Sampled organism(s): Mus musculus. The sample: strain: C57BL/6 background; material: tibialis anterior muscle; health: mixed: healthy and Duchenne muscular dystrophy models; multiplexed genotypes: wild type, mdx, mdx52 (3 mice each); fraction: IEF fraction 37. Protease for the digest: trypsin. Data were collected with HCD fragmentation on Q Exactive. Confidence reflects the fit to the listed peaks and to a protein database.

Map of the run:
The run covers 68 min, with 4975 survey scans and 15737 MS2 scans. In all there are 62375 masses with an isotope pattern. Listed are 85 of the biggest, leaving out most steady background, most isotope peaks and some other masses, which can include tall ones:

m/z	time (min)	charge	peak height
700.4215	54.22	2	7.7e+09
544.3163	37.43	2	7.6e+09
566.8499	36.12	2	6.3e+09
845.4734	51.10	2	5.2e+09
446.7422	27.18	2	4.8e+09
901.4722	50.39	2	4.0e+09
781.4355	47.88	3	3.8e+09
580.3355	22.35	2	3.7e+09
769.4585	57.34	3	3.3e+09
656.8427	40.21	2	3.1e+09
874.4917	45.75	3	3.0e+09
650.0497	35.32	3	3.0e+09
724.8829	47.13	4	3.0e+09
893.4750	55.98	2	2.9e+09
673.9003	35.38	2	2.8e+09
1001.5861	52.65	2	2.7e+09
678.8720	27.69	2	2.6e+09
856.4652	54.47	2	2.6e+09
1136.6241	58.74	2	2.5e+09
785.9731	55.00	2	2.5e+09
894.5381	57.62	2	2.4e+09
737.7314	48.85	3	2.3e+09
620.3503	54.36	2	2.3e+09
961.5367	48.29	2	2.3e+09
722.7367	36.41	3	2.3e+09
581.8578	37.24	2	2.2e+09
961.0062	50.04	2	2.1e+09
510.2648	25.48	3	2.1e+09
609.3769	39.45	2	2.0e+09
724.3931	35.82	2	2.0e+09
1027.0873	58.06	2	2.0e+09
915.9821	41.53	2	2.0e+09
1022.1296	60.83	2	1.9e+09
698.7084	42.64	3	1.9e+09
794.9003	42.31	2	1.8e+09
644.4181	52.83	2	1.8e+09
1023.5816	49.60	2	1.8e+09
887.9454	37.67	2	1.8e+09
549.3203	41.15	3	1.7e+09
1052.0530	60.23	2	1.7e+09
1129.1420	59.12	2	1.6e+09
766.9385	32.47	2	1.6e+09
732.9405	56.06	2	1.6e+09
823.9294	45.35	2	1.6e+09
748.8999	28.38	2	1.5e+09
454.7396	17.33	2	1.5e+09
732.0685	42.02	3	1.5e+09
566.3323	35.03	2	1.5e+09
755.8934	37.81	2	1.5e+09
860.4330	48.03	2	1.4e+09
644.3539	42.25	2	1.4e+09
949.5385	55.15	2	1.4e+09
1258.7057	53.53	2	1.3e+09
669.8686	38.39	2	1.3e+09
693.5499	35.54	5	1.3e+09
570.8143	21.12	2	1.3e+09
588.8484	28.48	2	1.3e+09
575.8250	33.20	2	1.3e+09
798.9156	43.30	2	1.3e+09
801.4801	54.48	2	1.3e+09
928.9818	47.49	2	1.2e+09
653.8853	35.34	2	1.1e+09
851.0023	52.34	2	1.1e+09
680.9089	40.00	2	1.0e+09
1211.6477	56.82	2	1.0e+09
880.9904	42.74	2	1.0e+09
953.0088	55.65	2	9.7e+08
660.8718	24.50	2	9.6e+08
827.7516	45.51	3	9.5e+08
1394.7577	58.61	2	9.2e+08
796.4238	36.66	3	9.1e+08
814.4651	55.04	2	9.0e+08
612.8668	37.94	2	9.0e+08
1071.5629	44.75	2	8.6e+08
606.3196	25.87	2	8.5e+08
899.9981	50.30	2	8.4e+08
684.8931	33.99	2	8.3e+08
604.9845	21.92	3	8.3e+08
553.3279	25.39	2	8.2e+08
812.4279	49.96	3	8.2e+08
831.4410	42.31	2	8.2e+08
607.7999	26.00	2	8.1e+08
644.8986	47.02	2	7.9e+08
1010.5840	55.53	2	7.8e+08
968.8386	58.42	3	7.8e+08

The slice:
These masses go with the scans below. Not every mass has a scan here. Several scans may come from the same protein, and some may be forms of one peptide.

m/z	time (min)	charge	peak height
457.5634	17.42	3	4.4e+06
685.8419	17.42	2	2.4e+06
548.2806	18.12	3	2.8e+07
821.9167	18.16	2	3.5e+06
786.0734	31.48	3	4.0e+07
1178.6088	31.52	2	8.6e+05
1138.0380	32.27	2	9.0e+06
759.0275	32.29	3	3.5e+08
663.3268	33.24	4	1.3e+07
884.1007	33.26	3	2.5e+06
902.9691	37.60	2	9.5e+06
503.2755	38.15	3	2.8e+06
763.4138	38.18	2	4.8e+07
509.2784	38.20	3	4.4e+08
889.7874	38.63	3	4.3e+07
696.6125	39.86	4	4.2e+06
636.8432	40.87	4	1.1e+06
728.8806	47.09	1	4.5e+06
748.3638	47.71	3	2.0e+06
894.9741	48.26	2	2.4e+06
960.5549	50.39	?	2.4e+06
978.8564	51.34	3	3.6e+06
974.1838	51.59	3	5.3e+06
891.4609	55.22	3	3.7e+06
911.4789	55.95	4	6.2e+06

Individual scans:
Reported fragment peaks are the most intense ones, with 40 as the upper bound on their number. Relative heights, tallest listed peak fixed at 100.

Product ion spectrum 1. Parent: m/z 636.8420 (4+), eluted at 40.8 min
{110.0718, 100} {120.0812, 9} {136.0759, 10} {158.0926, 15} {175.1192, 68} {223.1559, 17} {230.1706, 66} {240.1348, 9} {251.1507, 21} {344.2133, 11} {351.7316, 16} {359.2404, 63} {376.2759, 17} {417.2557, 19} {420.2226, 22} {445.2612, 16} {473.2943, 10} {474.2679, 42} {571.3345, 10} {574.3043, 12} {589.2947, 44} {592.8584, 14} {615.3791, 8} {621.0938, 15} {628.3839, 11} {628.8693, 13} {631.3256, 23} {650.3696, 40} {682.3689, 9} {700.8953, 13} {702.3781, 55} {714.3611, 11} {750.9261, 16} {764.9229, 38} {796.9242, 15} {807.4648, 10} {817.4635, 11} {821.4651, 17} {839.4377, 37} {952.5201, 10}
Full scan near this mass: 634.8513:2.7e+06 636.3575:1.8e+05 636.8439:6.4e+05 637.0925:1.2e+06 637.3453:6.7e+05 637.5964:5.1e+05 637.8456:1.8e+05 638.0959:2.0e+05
Peak identities: y(1) +R = 175.1192, y(3) +AL = 359.2404, y(4) +D = 474.2679, y(5) +D = 589.2947, y(6) +L = 702.3781, y(7) +H = 839.4377, y(7)²⁺ = 420.2226, y(8) +L = 952.5201, b(1) +(tmt)-N = 344.2133, b(2) +T = 445.2612, b(3) +Q(deam) = 574.3043, b(4) +G = 631.3256, b(8)²⁺ = 682.3689, b(10)²⁺ +TQ = 796.9242, y(1)-NH3 = 158.0926, b(5)-CH4SO = 714.3611, internal LH-CO = 223.1559, internal LH = 251.1507, internal K(tmt)D = 473.2943, imm H = 110.0718, intact tag = 230.1706
Call: (tmt)-NTQ(deam)GM(ox)LK(tmt)DTQLHLDDALR
Confidence: confident
Alternatives: nothing close

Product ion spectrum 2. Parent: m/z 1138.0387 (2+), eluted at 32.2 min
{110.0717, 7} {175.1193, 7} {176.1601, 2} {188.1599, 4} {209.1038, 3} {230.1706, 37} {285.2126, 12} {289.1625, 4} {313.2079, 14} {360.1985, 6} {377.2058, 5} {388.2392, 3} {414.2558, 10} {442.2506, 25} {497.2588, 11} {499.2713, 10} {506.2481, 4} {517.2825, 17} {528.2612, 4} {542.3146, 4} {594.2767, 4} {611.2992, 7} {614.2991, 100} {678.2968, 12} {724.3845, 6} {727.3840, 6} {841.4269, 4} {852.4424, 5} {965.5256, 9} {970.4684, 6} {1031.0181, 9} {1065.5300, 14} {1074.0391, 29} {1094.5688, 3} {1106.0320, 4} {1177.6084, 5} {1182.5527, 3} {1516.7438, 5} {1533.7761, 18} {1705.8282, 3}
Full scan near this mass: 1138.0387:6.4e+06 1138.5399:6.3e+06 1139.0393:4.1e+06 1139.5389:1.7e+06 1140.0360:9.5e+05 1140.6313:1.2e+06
Peak identities: y(1) +R = 175.1193, y(2) +N = 289.1625, y(3) +A = 360.1985, y(4) +H = 497.2588, y(5) +N = 611.2992, y(6) +L = 724.3845, y(7) +Q = 852.4424, y(8) +I = 965.5256, y(9) +E = 1094.5688, b(1) +(tmt)-M(ox) = 377.2058, b(2) +E = 506.2481, b(4) +GD = 678.2968, y(5)-NH3 = 594.2767, y(10)-CH4SO = 1177.6084, y(13)-CH4SO = 1533.7761, y(15)-CH4SO = 1705.8282, b(2)-CH4SO = 442.2506, b(3)-CH4SO = 499.2713, b(4)-CH4SO = 614.2991, b(5)-CH4SO = 727.3840, b(6)-CH4SO = 841.4269, b(7)-CH4SO = 970.4684, parent-CH4SO²⁺ = 1106.0320, imm H = 110.0717, intact tag = 230.1706
Call: (tmt)-M(ox)EGDLNEM(ox)EIQLNHANR
Confidence: confident
Alternatives: nothing close

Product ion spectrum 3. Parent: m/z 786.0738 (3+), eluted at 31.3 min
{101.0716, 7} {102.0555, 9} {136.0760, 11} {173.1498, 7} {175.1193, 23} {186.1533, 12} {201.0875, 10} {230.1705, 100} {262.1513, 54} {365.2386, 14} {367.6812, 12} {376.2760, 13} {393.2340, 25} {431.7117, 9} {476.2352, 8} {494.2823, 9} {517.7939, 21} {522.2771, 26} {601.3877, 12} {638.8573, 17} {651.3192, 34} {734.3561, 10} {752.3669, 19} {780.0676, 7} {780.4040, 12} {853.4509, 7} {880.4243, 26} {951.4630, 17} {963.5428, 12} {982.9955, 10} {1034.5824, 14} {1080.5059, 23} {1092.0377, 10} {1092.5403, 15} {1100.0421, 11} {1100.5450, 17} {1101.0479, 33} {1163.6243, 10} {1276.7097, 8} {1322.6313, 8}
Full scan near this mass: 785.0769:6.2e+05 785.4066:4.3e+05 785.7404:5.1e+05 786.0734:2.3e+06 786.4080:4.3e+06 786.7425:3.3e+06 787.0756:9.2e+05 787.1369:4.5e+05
Peak identities: y(1) +R = 175.1193, y(2) +S = 262.1513, y(6) = 963.5428, y(7) +A = 1034.5824, y(7)²⁺ = 517.7939, y(8) +E = 1163.6243, y(9) +L = 1276.7097, y(9)²⁺ = 638.8573, y(13)²⁺ = 853.4509, b(1) +(tmt)-Y = 393.2340, b(2) +E = 522.2771, b(3) +E = 651.3192, b(4) +T = 752.3669, b(5) +Q = 880.4243, b(6) +A = 951.4630, b(7) +E = 1080.5059, b(9) +LE = 1322.6313, b(4)-H2O = 734.3561, a(1) = 365.2386, a(2) = 494.2823, parent-H2O³⁺ = 780.0676, parent-NH3³⁺ = 780.4040, internal AE = 201.0875, imm Q = 101.0716, imm E = 102.0555, imm Y = 136.0760, intact tag = 230.1705
Call: (tmt)-YEETQAELEASQK(tmt)ESR
Confidence: confident
Alternatives: nothing close

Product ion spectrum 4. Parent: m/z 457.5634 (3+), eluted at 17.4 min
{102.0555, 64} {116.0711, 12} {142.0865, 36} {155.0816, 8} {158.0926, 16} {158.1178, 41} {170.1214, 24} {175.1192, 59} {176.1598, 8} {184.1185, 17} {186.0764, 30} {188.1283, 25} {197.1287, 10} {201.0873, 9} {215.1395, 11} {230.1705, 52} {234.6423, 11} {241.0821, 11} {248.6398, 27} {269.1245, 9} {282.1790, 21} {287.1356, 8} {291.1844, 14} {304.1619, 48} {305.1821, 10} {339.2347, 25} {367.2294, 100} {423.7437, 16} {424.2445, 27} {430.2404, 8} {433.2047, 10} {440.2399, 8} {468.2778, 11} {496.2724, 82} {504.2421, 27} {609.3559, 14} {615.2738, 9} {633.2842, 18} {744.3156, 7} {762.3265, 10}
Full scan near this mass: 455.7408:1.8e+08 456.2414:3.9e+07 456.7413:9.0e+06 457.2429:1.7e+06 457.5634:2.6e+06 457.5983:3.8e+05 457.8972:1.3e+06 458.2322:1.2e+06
Peak identities: y(1) +R = 175.1192, y(2) +E = 304.1619, y(3) +E = 433.2047, y(4) +A = 504.2421, y(5) +E = 633.2842, y(6) +E = 762.3265, b(1) +(tmt)-H = 367.2294, b(1)²⁺ = 184.1185, b(2) +E = 496.2724, b(2)²⁺ = 248.6398, b(3) +L = 609.3559, b(3)²⁺ = 305.1821, y(1)-NH3 = 158.0926, y(2)-NH3 = 287.1356, y(5)-H2O = 615.2738, y(6)-H2O = 744.3156, a(1) = 339.2347, a(2) = 468.2778, internal EA = 201.0873, imm E = 102.0555, intact tag = 230.1705
Call: (tmt)-HELEEAEER
Confidence: confident
Alternatives: nothing close

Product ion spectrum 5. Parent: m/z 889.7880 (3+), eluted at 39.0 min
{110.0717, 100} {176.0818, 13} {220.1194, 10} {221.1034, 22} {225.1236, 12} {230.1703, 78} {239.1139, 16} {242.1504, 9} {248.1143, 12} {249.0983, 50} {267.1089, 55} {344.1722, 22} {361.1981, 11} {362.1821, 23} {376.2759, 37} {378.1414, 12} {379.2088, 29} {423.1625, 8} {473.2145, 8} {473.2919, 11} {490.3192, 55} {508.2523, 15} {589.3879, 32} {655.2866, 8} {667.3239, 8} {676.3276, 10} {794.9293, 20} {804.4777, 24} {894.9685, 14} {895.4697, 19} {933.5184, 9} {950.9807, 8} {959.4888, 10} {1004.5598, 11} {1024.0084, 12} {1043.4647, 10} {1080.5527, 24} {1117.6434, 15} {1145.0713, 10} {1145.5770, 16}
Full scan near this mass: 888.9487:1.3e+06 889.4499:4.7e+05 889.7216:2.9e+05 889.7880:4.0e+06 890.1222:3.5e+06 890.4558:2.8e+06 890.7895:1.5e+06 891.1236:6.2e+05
Peak identities: y(1) +K(tmt) = 376.2759, y(2) +N = 490.3192, y(3) +V = 589.3879, y(5) +SQ = 804.4777, y(6) +E = 933.5184, y(7) +A = 1004.5598, y(8) +I = 1117.6434, y(12)²⁺ = 794.9293, y(14)²⁺ +AE = 894.9685, y(15)²⁺ +E = 959.4888, y(16)²⁺ +E = 1024.0084, y(17)²⁺ +L = 1080.5527, y(18)²⁺ +E = 1145.0713, b(2) +IQ = 242.1504, b(3) +H = 379.2088, b(4) +E = 508.2523, y(2)-NH3 = 473.2919, y(15)-NH3²⁺ = 950.9807, b(2)-NH3 = 225.1236, b(3)-H2O = 361.1981, b(3)-NH3 = 362.1821, internal HE-CO = 239.1139, internal HE-H2O = 249.0983, internal HE = 267.1089, imm H = 110.0717, intact tag = 230.1703, y(14)²⁺+i = 895.4697, y(18)²⁺+i = 1145.5770
Call: IQHELEEAEERADIAESQVNK(tmt)
Confidence: possible
Alternatives: LQHELEEAEERADIAESQVNK(tmt) (possible)

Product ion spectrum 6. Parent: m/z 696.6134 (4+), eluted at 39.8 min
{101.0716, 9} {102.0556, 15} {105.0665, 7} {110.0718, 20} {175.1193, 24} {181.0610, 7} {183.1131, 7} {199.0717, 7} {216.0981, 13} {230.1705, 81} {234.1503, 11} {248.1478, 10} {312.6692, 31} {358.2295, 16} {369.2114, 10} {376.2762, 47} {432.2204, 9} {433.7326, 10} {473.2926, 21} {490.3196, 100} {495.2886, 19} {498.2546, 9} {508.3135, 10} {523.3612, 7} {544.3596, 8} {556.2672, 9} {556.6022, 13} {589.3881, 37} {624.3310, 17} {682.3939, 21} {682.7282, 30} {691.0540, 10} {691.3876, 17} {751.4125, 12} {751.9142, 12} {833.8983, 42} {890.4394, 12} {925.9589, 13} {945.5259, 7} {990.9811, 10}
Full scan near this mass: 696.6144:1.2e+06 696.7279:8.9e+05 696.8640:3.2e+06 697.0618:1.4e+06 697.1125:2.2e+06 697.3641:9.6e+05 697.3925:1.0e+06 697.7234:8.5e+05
Peak identities: y(1) +K(tmt) = 376.2762, y(2) +N = 490.3196, y(3) +V = 589.3881, b(1) +(tmt)-Q = 358.2295, b(2) +H = 495.2886, b(2)²⁺ = 248.1478, b(3) +E = 624.3310, b(3)²⁺ = 312.6692, b(4)²⁺ +L = 369.2114, b(5)²⁺ +E = 433.7326, b(6)²⁺ +E = 498.2546, b(12)²⁺ = 833.8983, b(12)³⁺ = 556.2672, b(13)²⁺ +I = 890.4394, b(14)²⁺ +A = 925.9589, y(2)-NH3 = 473.2926, internal SQ = 216.0981, imm Q = 101.0716, imm E = 102.0556, imm H = 110.0718, intact tag = 230.1705, b(12)³⁺+i = 556.6022
Call: (tmt)-QHELEEAEERADIAESQVNK(tmt)
Confidence: confident
Alternatives: nothing close

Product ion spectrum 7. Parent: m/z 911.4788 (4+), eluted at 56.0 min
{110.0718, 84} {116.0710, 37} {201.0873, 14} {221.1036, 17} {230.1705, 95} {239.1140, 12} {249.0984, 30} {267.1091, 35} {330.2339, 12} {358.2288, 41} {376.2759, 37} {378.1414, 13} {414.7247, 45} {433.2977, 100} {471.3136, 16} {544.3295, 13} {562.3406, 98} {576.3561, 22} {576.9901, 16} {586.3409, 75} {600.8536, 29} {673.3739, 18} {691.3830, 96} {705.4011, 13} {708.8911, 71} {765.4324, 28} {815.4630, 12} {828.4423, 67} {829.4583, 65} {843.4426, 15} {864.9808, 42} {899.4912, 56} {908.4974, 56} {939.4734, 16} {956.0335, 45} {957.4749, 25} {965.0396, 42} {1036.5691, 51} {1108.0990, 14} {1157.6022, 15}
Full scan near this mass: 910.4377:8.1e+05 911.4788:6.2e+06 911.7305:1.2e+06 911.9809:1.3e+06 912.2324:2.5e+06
Peak identities: y(1) +K(tmt) = 376.2759, y(2) +G = 433.2977, y(3) +E = 562.3406, y(4) +E = 691.3830, y(5) +H = 828.4423, y(5)²⁺ = 414.7247, y(8) +SLE = 1157.6022, b(1) +(tmt)-Q = 358.2288, b(2) +I = 471.3136, b(3) +D = 586.3409, b(5) +QE = 843.4426, b(6)²⁺ +K(tmt) = 600.8536, b(8)²⁺ +SE = 708.8911, b(9)²⁺ +L = 765.4324, b(10)²⁺ +Q = 829.4583, b(11)²⁺ +A = 864.9808, b(12)²⁺ +S = 908.4974, b(13)²⁺ +L = 965.0396, b(14)²⁺ +E(me) = 1036.5691, b(15)²⁺ +E(me) = 1108.0990, y(3)-H2O = 544.3295, y(4)-H2O = 673.3739, y(6)-H2O = 939.4734, b(12)-H2O²⁺ = 899.4912, b(13)-H2O²⁺ = 956.0335, a(1) = 330.2339, internal AE = 201.0873, internal EH-CO = 239.1140, internal EH-H2O = 249.0984, internal EH = 267.1091, imm H = 110.0718, intact tag = 230.1705
Call: (tmt)-QIDQEK(tmt)SELQASLE(me)E(me)AEASLEHEEGK(tmt)
Confidence: likely
Alternatives: (tmt)-QIDQEK(tmt)SELQASLE(me)EAE(me)ASLEHEEGK(tmt) (unlikely)

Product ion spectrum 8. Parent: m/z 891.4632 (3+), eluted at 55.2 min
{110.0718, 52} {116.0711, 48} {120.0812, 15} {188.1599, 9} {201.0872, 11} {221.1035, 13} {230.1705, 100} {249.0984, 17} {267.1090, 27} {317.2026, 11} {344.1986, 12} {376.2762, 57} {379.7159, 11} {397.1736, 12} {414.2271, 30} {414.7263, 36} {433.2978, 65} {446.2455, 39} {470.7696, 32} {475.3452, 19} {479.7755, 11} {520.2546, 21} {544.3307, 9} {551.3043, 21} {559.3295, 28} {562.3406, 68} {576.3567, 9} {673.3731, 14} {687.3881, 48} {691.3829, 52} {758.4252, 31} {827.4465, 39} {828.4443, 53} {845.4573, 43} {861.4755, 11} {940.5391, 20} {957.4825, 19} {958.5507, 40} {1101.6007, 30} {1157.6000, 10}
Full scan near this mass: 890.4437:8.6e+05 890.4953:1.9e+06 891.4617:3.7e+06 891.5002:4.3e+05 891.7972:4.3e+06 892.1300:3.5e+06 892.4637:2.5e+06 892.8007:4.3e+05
Peak identities: y(1) +K(tmt) = 376.2762, y(2) +G = 433.2978, y(3) +E = 562.3406, y(4) +E = 691.3829, y(5) +H = 828.4443, y(5)²⁺ = 414.7263, y(6) +E = 957.4825, y(8) +SL = 1157.6000, b(1) +(tmt)-S = 317.2026, b(2) +E = 446.2455, b(3) +L = 559.3295, b(4) +Q = 687.3881, b(5) +A = 758.4252, b(6) +S = 845.4573, b(7) +L = 958.5507, b(8) +E(me) = 1101.6007, y(3)-H2O = 544.3307, y(4)-H2O = 673.3731, b(6)-H2O = 827.4465, b(7)-H2O = 940.5391, internal EA = 201.0872, internal EH-H2O = 249.0984, internal EH = 267.1090, imm H = 110.0718, intact tag = 230.1705
Call: (tmt)-SELQASLE(me)EAE(me)ASLEHEEGK(tmt)
Confidence: possible
Alternatives: (tmt)-SELQASLE(me)E(me)AEASLEHEEGK(tmt) (possible)

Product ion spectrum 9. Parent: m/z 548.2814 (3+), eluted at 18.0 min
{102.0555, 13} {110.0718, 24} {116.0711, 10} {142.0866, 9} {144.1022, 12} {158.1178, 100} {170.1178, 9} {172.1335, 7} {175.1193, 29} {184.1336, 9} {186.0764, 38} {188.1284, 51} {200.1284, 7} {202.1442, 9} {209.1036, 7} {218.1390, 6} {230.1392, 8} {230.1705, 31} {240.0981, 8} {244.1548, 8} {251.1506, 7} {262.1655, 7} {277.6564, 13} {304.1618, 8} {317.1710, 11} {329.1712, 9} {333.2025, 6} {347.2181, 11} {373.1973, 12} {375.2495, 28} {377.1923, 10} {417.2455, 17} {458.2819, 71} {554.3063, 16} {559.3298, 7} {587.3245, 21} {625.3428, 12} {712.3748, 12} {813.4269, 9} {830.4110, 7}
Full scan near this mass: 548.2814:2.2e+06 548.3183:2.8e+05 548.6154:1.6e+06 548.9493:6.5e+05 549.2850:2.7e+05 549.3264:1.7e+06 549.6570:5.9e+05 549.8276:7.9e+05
Peak identities: y(1) +R = 175.1193, y(2) +E = 304.1618, y(3) +L = 417.2455, y(4) +H = 554.3063, y(4)²⁺ = 277.6564, y(5) +A = 625.3428, y(6) +S = 712.3748, y(7) +T = 813.4269, b(1) +(tmt)-K(succ) = 458.2819, b(2) +E = 587.3245, b(4) +QD = 830.4110, a(2) = 559.3298, imm E = 102.0555, imm H = 110.0718, intact tag = 230.1705
Call: (tmt)-K(succ)EQDTSAHLER
Confidence: probable
Alternatives: nothing close

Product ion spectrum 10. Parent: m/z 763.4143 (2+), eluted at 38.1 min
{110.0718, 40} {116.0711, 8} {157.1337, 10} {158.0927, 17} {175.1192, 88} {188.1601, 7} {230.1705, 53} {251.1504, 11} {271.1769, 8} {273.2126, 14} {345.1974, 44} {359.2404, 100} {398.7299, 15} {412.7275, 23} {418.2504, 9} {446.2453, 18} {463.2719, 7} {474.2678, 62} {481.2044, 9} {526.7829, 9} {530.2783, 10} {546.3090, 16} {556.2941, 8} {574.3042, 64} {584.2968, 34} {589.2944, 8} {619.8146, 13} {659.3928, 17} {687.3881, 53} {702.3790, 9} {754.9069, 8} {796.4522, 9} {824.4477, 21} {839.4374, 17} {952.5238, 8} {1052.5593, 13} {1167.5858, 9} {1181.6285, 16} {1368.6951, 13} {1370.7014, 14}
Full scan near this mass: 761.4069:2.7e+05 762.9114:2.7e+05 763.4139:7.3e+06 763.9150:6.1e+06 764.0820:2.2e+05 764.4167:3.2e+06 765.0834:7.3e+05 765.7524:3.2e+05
Compared with scan 1, this peptide measures about 1018.52 Da lighter. Recurring here: scan 1's y(1), y(3), y(4), y(5), y(6), y(7) and y(8).
Peak identities: y(1) +R = 175.1192, y(3) +AL = 359.2404, y(4) +D = 474.2678, y(5) +D = 589.2944, y(6) +L = 702.3790, y(7) +H = 839.4374, y(8) +L = 952.5238, y(10) +TQ = 1181.6285, b(1) +(tmt)-D = 345.1974, b(2) +T = 446.2453, b(3) +Q = 574.3042, b(4) +L = 687.3881, b(5) +H = 824.4477, b(5)²⁺ = 412.7275, b(7) +LD = 1052.5593, b(7)²⁺ = 526.7829, b(8) +D = 1167.5858, b(8)²⁺ = 584.2968, b(9)²⁺ +A = 619.8146, y(1)-NH3 = 158.0927, y(2)-NH3 = 271.1769, b(3)-H2O = 556.2941, a(2) = 418.2504, a(3) = 546.3090, a(4) = 659.3928, a(5) = 796.4522, parent-NH3²⁺ = 754.9069, internal LH = 251.1504, internal HLDD = 481.2044, imm H = 110.0718, intact tag = 230.1705
Call: (tmt)-DTQLHLDDALR
Confidence: confident
Alternatives: nothing close

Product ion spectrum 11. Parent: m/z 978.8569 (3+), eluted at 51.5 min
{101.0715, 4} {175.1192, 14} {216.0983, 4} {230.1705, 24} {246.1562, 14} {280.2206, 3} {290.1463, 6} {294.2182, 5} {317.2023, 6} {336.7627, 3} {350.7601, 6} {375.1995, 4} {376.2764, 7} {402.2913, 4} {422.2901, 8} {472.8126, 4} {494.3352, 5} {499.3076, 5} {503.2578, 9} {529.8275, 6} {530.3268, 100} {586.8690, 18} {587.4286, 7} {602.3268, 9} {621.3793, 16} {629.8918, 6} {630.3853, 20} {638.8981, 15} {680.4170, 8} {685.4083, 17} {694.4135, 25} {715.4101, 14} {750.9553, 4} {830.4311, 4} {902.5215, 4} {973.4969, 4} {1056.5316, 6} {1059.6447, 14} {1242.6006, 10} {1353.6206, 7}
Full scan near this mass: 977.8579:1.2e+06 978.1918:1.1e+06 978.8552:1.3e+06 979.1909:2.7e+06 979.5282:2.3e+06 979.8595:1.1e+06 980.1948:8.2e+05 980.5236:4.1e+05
Peak identities: y(1) +R = 175.1192, y(2) +A = 246.1562, y(3) +E = 375.1995, y(4) +Q = 503.2578, y(5) +V = 602.3268, y(6) +I = 715.4101, y(7) +D = 830.4311, y(8) +E(me) = 973.4969, b(1) +(tmt)-K(tmt) = 587.4286, b(1)²⁺ = 294.2182, b(2)²⁺ +L = 350.7601, b(3)²⁺ +E(me) = 422.2901, b(4)²⁺ +T = 472.8126, b(5) +D = 1059.6447, b(5)²⁺ = 530.3268, b(6)²⁺ +I = 586.8690, b(7)²⁺ +S = 630.3853, b(8)²⁺ +Q = 694.4135, b(9)²⁺ +I = 750.9553, y(9)-CH4SO = 1056.5316, y(11)-CH4SO = 1242.6006, b(7)-H2O²⁺ = 621.3793, b(8)-H2O²⁺ = 685.4083, internal SQ = 216.0983, imm Q = 101.0715, intact tag = 230.1705
Call: (tmt)-K(tmt)LE(me)TDISQIQGEM(ox)E(me)DIVQEAR
Confidence: likely
Alternatives: (tmt)-K(tmt)LE(me)TDISQIQGE(me)M(ox)EDIVQEAR (unlikely)

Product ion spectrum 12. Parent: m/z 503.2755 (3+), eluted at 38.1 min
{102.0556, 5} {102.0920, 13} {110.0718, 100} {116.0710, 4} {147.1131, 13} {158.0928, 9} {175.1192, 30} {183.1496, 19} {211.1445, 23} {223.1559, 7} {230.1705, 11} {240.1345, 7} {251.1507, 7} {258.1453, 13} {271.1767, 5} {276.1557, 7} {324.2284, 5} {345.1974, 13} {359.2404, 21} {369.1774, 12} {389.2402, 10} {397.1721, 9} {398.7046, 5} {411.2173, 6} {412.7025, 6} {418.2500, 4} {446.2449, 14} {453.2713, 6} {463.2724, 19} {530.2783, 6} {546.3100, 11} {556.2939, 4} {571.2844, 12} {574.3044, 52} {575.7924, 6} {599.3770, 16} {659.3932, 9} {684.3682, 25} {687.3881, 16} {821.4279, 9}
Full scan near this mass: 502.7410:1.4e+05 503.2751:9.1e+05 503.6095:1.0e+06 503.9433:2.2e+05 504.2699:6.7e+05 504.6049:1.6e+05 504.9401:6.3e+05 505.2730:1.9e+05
Peak identities: y(1) +R = 175.1192, y(3) +AL = 359.2404, y(5) +DD(-h2o) = 571.2844, y(6) +L = 684.3682, y(7) +H = 821.4279, y(7)²⁺ = 411.2173, b(1) +(tmt)-D = 345.1974, b(2) +T = 446.2449, b(3) +Q = 574.3044, b(4) +L = 687.3881, y(1)-NH3 = 158.0928, y(2)-NH3 = 271.1767, b(3)-H2O = 556.2939, a(2) = 418.2500, a(3) = 546.3100, a(4) = 659.3932, internal LH-CO = 223.1559, internal LH = 251.1507, internal LDD(-h2o)A = 397.1721, imm H = 110.0718, intact tag = 230.1705
Call: (tmt)-DTQLHLDD(-h2o)ALR
Confidence: possible
Alternatives: (tmt)-DTQLHLD(-h2o)DALR (possible)

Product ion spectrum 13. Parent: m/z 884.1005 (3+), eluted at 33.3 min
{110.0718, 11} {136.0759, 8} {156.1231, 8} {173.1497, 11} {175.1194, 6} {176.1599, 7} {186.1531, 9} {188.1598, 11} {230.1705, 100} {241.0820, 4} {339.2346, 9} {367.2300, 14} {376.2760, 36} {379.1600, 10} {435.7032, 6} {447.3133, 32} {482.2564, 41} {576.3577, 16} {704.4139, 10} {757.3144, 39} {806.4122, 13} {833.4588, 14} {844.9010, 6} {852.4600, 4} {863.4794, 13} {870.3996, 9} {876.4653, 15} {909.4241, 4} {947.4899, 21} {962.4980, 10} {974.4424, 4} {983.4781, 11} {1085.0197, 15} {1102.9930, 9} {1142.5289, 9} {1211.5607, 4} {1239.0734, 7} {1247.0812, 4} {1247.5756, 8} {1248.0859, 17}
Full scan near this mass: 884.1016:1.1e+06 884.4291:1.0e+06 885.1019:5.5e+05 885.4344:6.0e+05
Peak identities: y(1) +K(tmt) = 376.2760, y(2) +A = 447.3133, y(3) +E = 576.3577, y(4) +Q = 704.4139, y(5) +E = 833.4588, y(6) +E = 962.4980, y(13)²⁺ = 947.4899, y(15)²⁺ +C(cam)D = 1085.0197, y(16)²⁺ +D = 1142.5289, b(1) +(tmt)-H = 367.2300, b(2) +D = 482.2564, b(4) +C(cam)D = 757.3144, b(4)²⁺ = 379.1600, b(5) +L = 870.3996, b(5)²⁺ = 435.7032, b(6) +L = 983.4781, b(11)²⁺ = 844.9010, b(12)²⁺ +E = 909.4241, a(1) = 339.2346, imm H = 110.0718, imm Y = 136.0759, intact tag = 230.1705
Call: (tmt)-HDC(cam)DLLREQYEEEQEAK(tmt)
Confidence: confident
Alternatives: nothing close

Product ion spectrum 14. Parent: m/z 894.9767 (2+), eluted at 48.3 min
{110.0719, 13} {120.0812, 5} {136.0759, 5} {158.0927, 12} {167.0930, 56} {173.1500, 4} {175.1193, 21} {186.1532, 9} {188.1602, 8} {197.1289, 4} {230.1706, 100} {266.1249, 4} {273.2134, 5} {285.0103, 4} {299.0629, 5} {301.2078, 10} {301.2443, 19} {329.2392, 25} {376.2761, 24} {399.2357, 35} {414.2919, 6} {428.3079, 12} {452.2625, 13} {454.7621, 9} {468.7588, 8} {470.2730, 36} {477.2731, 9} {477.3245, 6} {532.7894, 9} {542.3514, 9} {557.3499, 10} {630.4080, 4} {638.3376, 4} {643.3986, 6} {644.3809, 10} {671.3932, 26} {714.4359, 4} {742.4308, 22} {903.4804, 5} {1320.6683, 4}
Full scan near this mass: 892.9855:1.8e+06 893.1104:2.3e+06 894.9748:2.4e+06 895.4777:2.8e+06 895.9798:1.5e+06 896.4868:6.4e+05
Peak identities: y(1) +R = 175.1193, y(3) +E(-h2o)I = 399.2357, y(4) +A = 470.2730, b(1) +(tmt)-V = 329.2392, b(2) +V = 428.3079, b(3) +E = 557.3499, b(4) +S = 644.3809, b(6) +MQ = 903.4804, y(1)-NH3 = 158.0927, y(4)-H2O = 452.2625, a(1) = 301.2443, intact tag = 230.1706
Call: (tmt)-VVESMQSTLDAE(-h2o)IR
Confidence: probable
Alternatives: nothing close

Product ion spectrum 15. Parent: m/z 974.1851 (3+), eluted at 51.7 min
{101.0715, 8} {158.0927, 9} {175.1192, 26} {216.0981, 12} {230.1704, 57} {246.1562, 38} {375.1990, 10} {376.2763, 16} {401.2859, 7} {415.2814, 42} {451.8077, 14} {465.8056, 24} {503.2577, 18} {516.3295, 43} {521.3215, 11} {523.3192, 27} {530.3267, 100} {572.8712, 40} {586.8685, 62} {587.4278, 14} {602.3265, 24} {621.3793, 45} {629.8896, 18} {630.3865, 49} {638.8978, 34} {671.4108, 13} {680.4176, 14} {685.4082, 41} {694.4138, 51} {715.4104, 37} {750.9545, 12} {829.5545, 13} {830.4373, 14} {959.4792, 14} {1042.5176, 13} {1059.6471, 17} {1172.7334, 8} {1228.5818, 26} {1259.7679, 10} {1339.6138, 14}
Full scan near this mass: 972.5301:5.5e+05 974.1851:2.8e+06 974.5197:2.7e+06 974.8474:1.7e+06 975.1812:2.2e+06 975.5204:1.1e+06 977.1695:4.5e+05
Peak identities: nothing assigned
Call: no confident match

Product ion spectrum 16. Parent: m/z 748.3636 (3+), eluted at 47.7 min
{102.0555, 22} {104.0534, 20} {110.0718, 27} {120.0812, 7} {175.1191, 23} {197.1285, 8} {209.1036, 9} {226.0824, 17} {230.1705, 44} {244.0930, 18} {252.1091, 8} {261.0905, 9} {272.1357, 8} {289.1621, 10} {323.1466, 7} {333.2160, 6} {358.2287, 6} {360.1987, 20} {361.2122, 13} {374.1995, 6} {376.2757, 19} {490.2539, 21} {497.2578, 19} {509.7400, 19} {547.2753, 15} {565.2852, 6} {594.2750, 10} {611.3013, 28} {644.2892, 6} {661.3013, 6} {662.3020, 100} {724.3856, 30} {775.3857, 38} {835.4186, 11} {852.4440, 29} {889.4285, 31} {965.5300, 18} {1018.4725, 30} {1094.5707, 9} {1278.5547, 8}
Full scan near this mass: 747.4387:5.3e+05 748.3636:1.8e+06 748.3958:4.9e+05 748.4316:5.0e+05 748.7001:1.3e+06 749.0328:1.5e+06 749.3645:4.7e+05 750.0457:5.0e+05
Compared with scan 2, this peptide measures about 31.99 Da lighter. Recurring here: that scan's y(2), y(3), y(4), y(5), y(6), y(7), y(8) and y(9).
Peak identities: y(1) +R = 175.1191, y(2) +N = 289.1621, y(3) +A = 360.1987, y(4) +H = 497.2578, y(5) +N = 611.3013, y(6) +L = 724.3856, y(7) +Q = 852.4440, y(8) +I = 965.5300, y(9) +E = 1094.5707, b(1) +(tmt)-M = 361.2122, b(2) +E = 490.2539, b(3) +G = 547.2753, b(4) +D = 662.3020, b(5) +L = 775.3857, b(6) +N = 889.4285, b(7) +E = 1018.4725, b(9) +ME = 1278.5547, y(2)-NH3 = 272.1357, y(5)-NH3 = 594.2750, y(7)-NH3 = 835.4186, b(4)-H2O = 644.2892, a(1) = 333.2160, internal HA = 209.1036, internal NE-H2O = 226.0824, internal NE = 244.0930, internal NH = 252.1091, internal EM = 261.0905, internal NHA = 323.1466, imm E = 102.0555, imm M = 104.0534, imm H = 110.0718, intact tag = 230.1705
Call: (tmt)-MEGDLNEMEIQLNHANR
Confidence: confident
Alternatives: nothing close

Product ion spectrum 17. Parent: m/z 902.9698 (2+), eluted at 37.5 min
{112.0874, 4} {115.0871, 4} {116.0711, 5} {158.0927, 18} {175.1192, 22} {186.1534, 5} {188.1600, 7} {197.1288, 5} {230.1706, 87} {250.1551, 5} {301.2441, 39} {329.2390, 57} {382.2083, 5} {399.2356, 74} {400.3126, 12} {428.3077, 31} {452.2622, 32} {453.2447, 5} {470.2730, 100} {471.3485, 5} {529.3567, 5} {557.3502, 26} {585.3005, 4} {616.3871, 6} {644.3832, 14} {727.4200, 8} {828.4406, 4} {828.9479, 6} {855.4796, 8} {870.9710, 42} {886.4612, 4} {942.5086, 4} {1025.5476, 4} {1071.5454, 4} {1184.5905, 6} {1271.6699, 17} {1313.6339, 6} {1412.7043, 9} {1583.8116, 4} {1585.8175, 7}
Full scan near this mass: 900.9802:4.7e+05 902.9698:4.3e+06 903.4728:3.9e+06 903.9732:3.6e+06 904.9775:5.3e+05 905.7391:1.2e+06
Relative to scan 14, this peptide measures about 15.99 Da heavier. Shared peaks include that scan's b(1), b(2), b(3), b(4), y(1), y(3) and y(4).
Peak identities: y(1) +R = 175.1192, y(3) +E(-h2o)I = 399.2356, y(4) +A = 470.2730, y(5) +D = 585.3005, y(8) +STL = 886.4612, b(1) +(tmt)-V = 329.2390, b(2) +V = 428.3077, b(3) +E = 557.3502, b(4) +S = 644.3832, y(1)-NH3 = 158.0927, y(3)-NH3 = 382.2083, y(4)-H2O = 452.2622, y(4)-NH3 = 453.2447, y(11)-CH4SO = 1184.5905, y(12)-CH4SO = 1313.6339, y(13)-CH4SO = 1412.7043, b(5)-CH4SO = 727.4200, b(6)-CH4SO = 855.4796, b(7)-CH4SO = 942.5086, b(10)-CH4SO = 1271.6699, a(1) = 301.2441, a(2) = 400.3126, a(3) = 529.3567, a(4) = 616.3871, parent-CH4SO²⁺ = 870.9710, imm R-NH3 = 112.0874, intact tag = 230.1706
Call: (tmt)-VVESM(ox)QSTLDAE(-h2o)IR
Confidence: probable
Alternatives: nothing close

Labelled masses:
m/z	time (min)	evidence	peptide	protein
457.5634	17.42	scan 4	(tmt)-HELEEAEER	Myh4 (or a close relative)
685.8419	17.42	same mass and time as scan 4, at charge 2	(tmt)-HELEEAEER	Myh4 (or a close relative)
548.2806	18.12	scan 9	(tmt)-K(succ)EQDTSAHLER	Myh4 (or a close relative)
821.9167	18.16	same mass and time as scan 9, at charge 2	(tmt)-K(succ)EQDTSAHLER	Myh4 (or a close relative)
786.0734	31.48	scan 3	(tmt)-YEETQAELEASQK(tmt)ESR	Myh4
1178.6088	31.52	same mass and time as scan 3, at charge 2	(tmt)-YEETQAELEASQK(tmt)ESR	Myh4
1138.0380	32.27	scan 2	(tmt)-M(ox)EGDLNEM(ox)EIQLNHANR	Myh4 (or a close relative)
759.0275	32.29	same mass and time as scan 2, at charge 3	(tmt)-M(ox)EGDLNEM(ox)EIQLNHANR	Myh4 (or a close relative)
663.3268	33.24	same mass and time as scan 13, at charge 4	(tmt)-HDC(cam)DLLREQYEEEQEAK(tmt)	Myh4 (or a close relative)
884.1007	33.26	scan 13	(tmt)-HDC(cam)DLLREQYEEEQEAK(tmt)	Myh4 (or a close relative)
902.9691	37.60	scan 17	(tmt)-VVESM(ox)QSTLDAE(-h2o)IR	Myh4 (or a close relative)
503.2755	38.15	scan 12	(tmt)-DTQLHLDD(-h2o)ALR (site uncertain)	Myh4 (or a close relative)
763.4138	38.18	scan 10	(tmt)-DTQLHLDDALR	Myh4 (or a close relative)
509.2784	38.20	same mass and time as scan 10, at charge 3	(tmt)-DTQLHLDDALR	Myh4 (or a close relative)
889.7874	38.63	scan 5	IQHELEEAEERADIAESQVNK(tmt) (I or L uncertain)	Myh4 (or a close relative)
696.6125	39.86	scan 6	(tmt)-QHELEEAEERADIAESQVNK(tmt)	Myh4 (or a close relative)
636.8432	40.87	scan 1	(tmt)-NTQ(deam)GM(ox)LK(tmt)DTQLHLDDALR	Myh4
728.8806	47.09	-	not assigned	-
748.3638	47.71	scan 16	(tmt)-MEGDLNEMEIQLNHANR	Myh4 (or a close relative)
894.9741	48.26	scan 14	(tmt)-VVESMQSTLDAE(-h2o)IR	Myh4 (or a close relative)
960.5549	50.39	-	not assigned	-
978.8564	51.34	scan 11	(tmt)-K(tmt)LE(me)TDISQIQGEM(ox)E(me)DIVQEAR (site uncertain)	Myh4 (or a close relative)
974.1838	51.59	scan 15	not assigned	-
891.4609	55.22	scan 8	(tmt)-SELQASLE(me)EAE(me)ASLEHEEGK(tmt) (site uncertain)	Myh4
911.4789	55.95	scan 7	(tmt)-QIDQEK(tmt)SELQASLE(me)E(me)AEASLEHEEGK(tmt) (site uncertain)	Myh4

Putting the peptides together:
- Scans 1, 2, 3, 4, 5, 6, 7, 8, 9, 10, 11, 12, 13, 14, 16 and 17: 13 peptides of Myosin-4 (Myh4, Q5SX39). These scans cover residues 1342-1358, 1464-1479, 1536-1561, 1597-1610, 1622-1638, 1649-1666, 1733-1753, 1775-1785 and 1903-1923 of its 1939 residues. 9 of the peptides could also come from a close relative.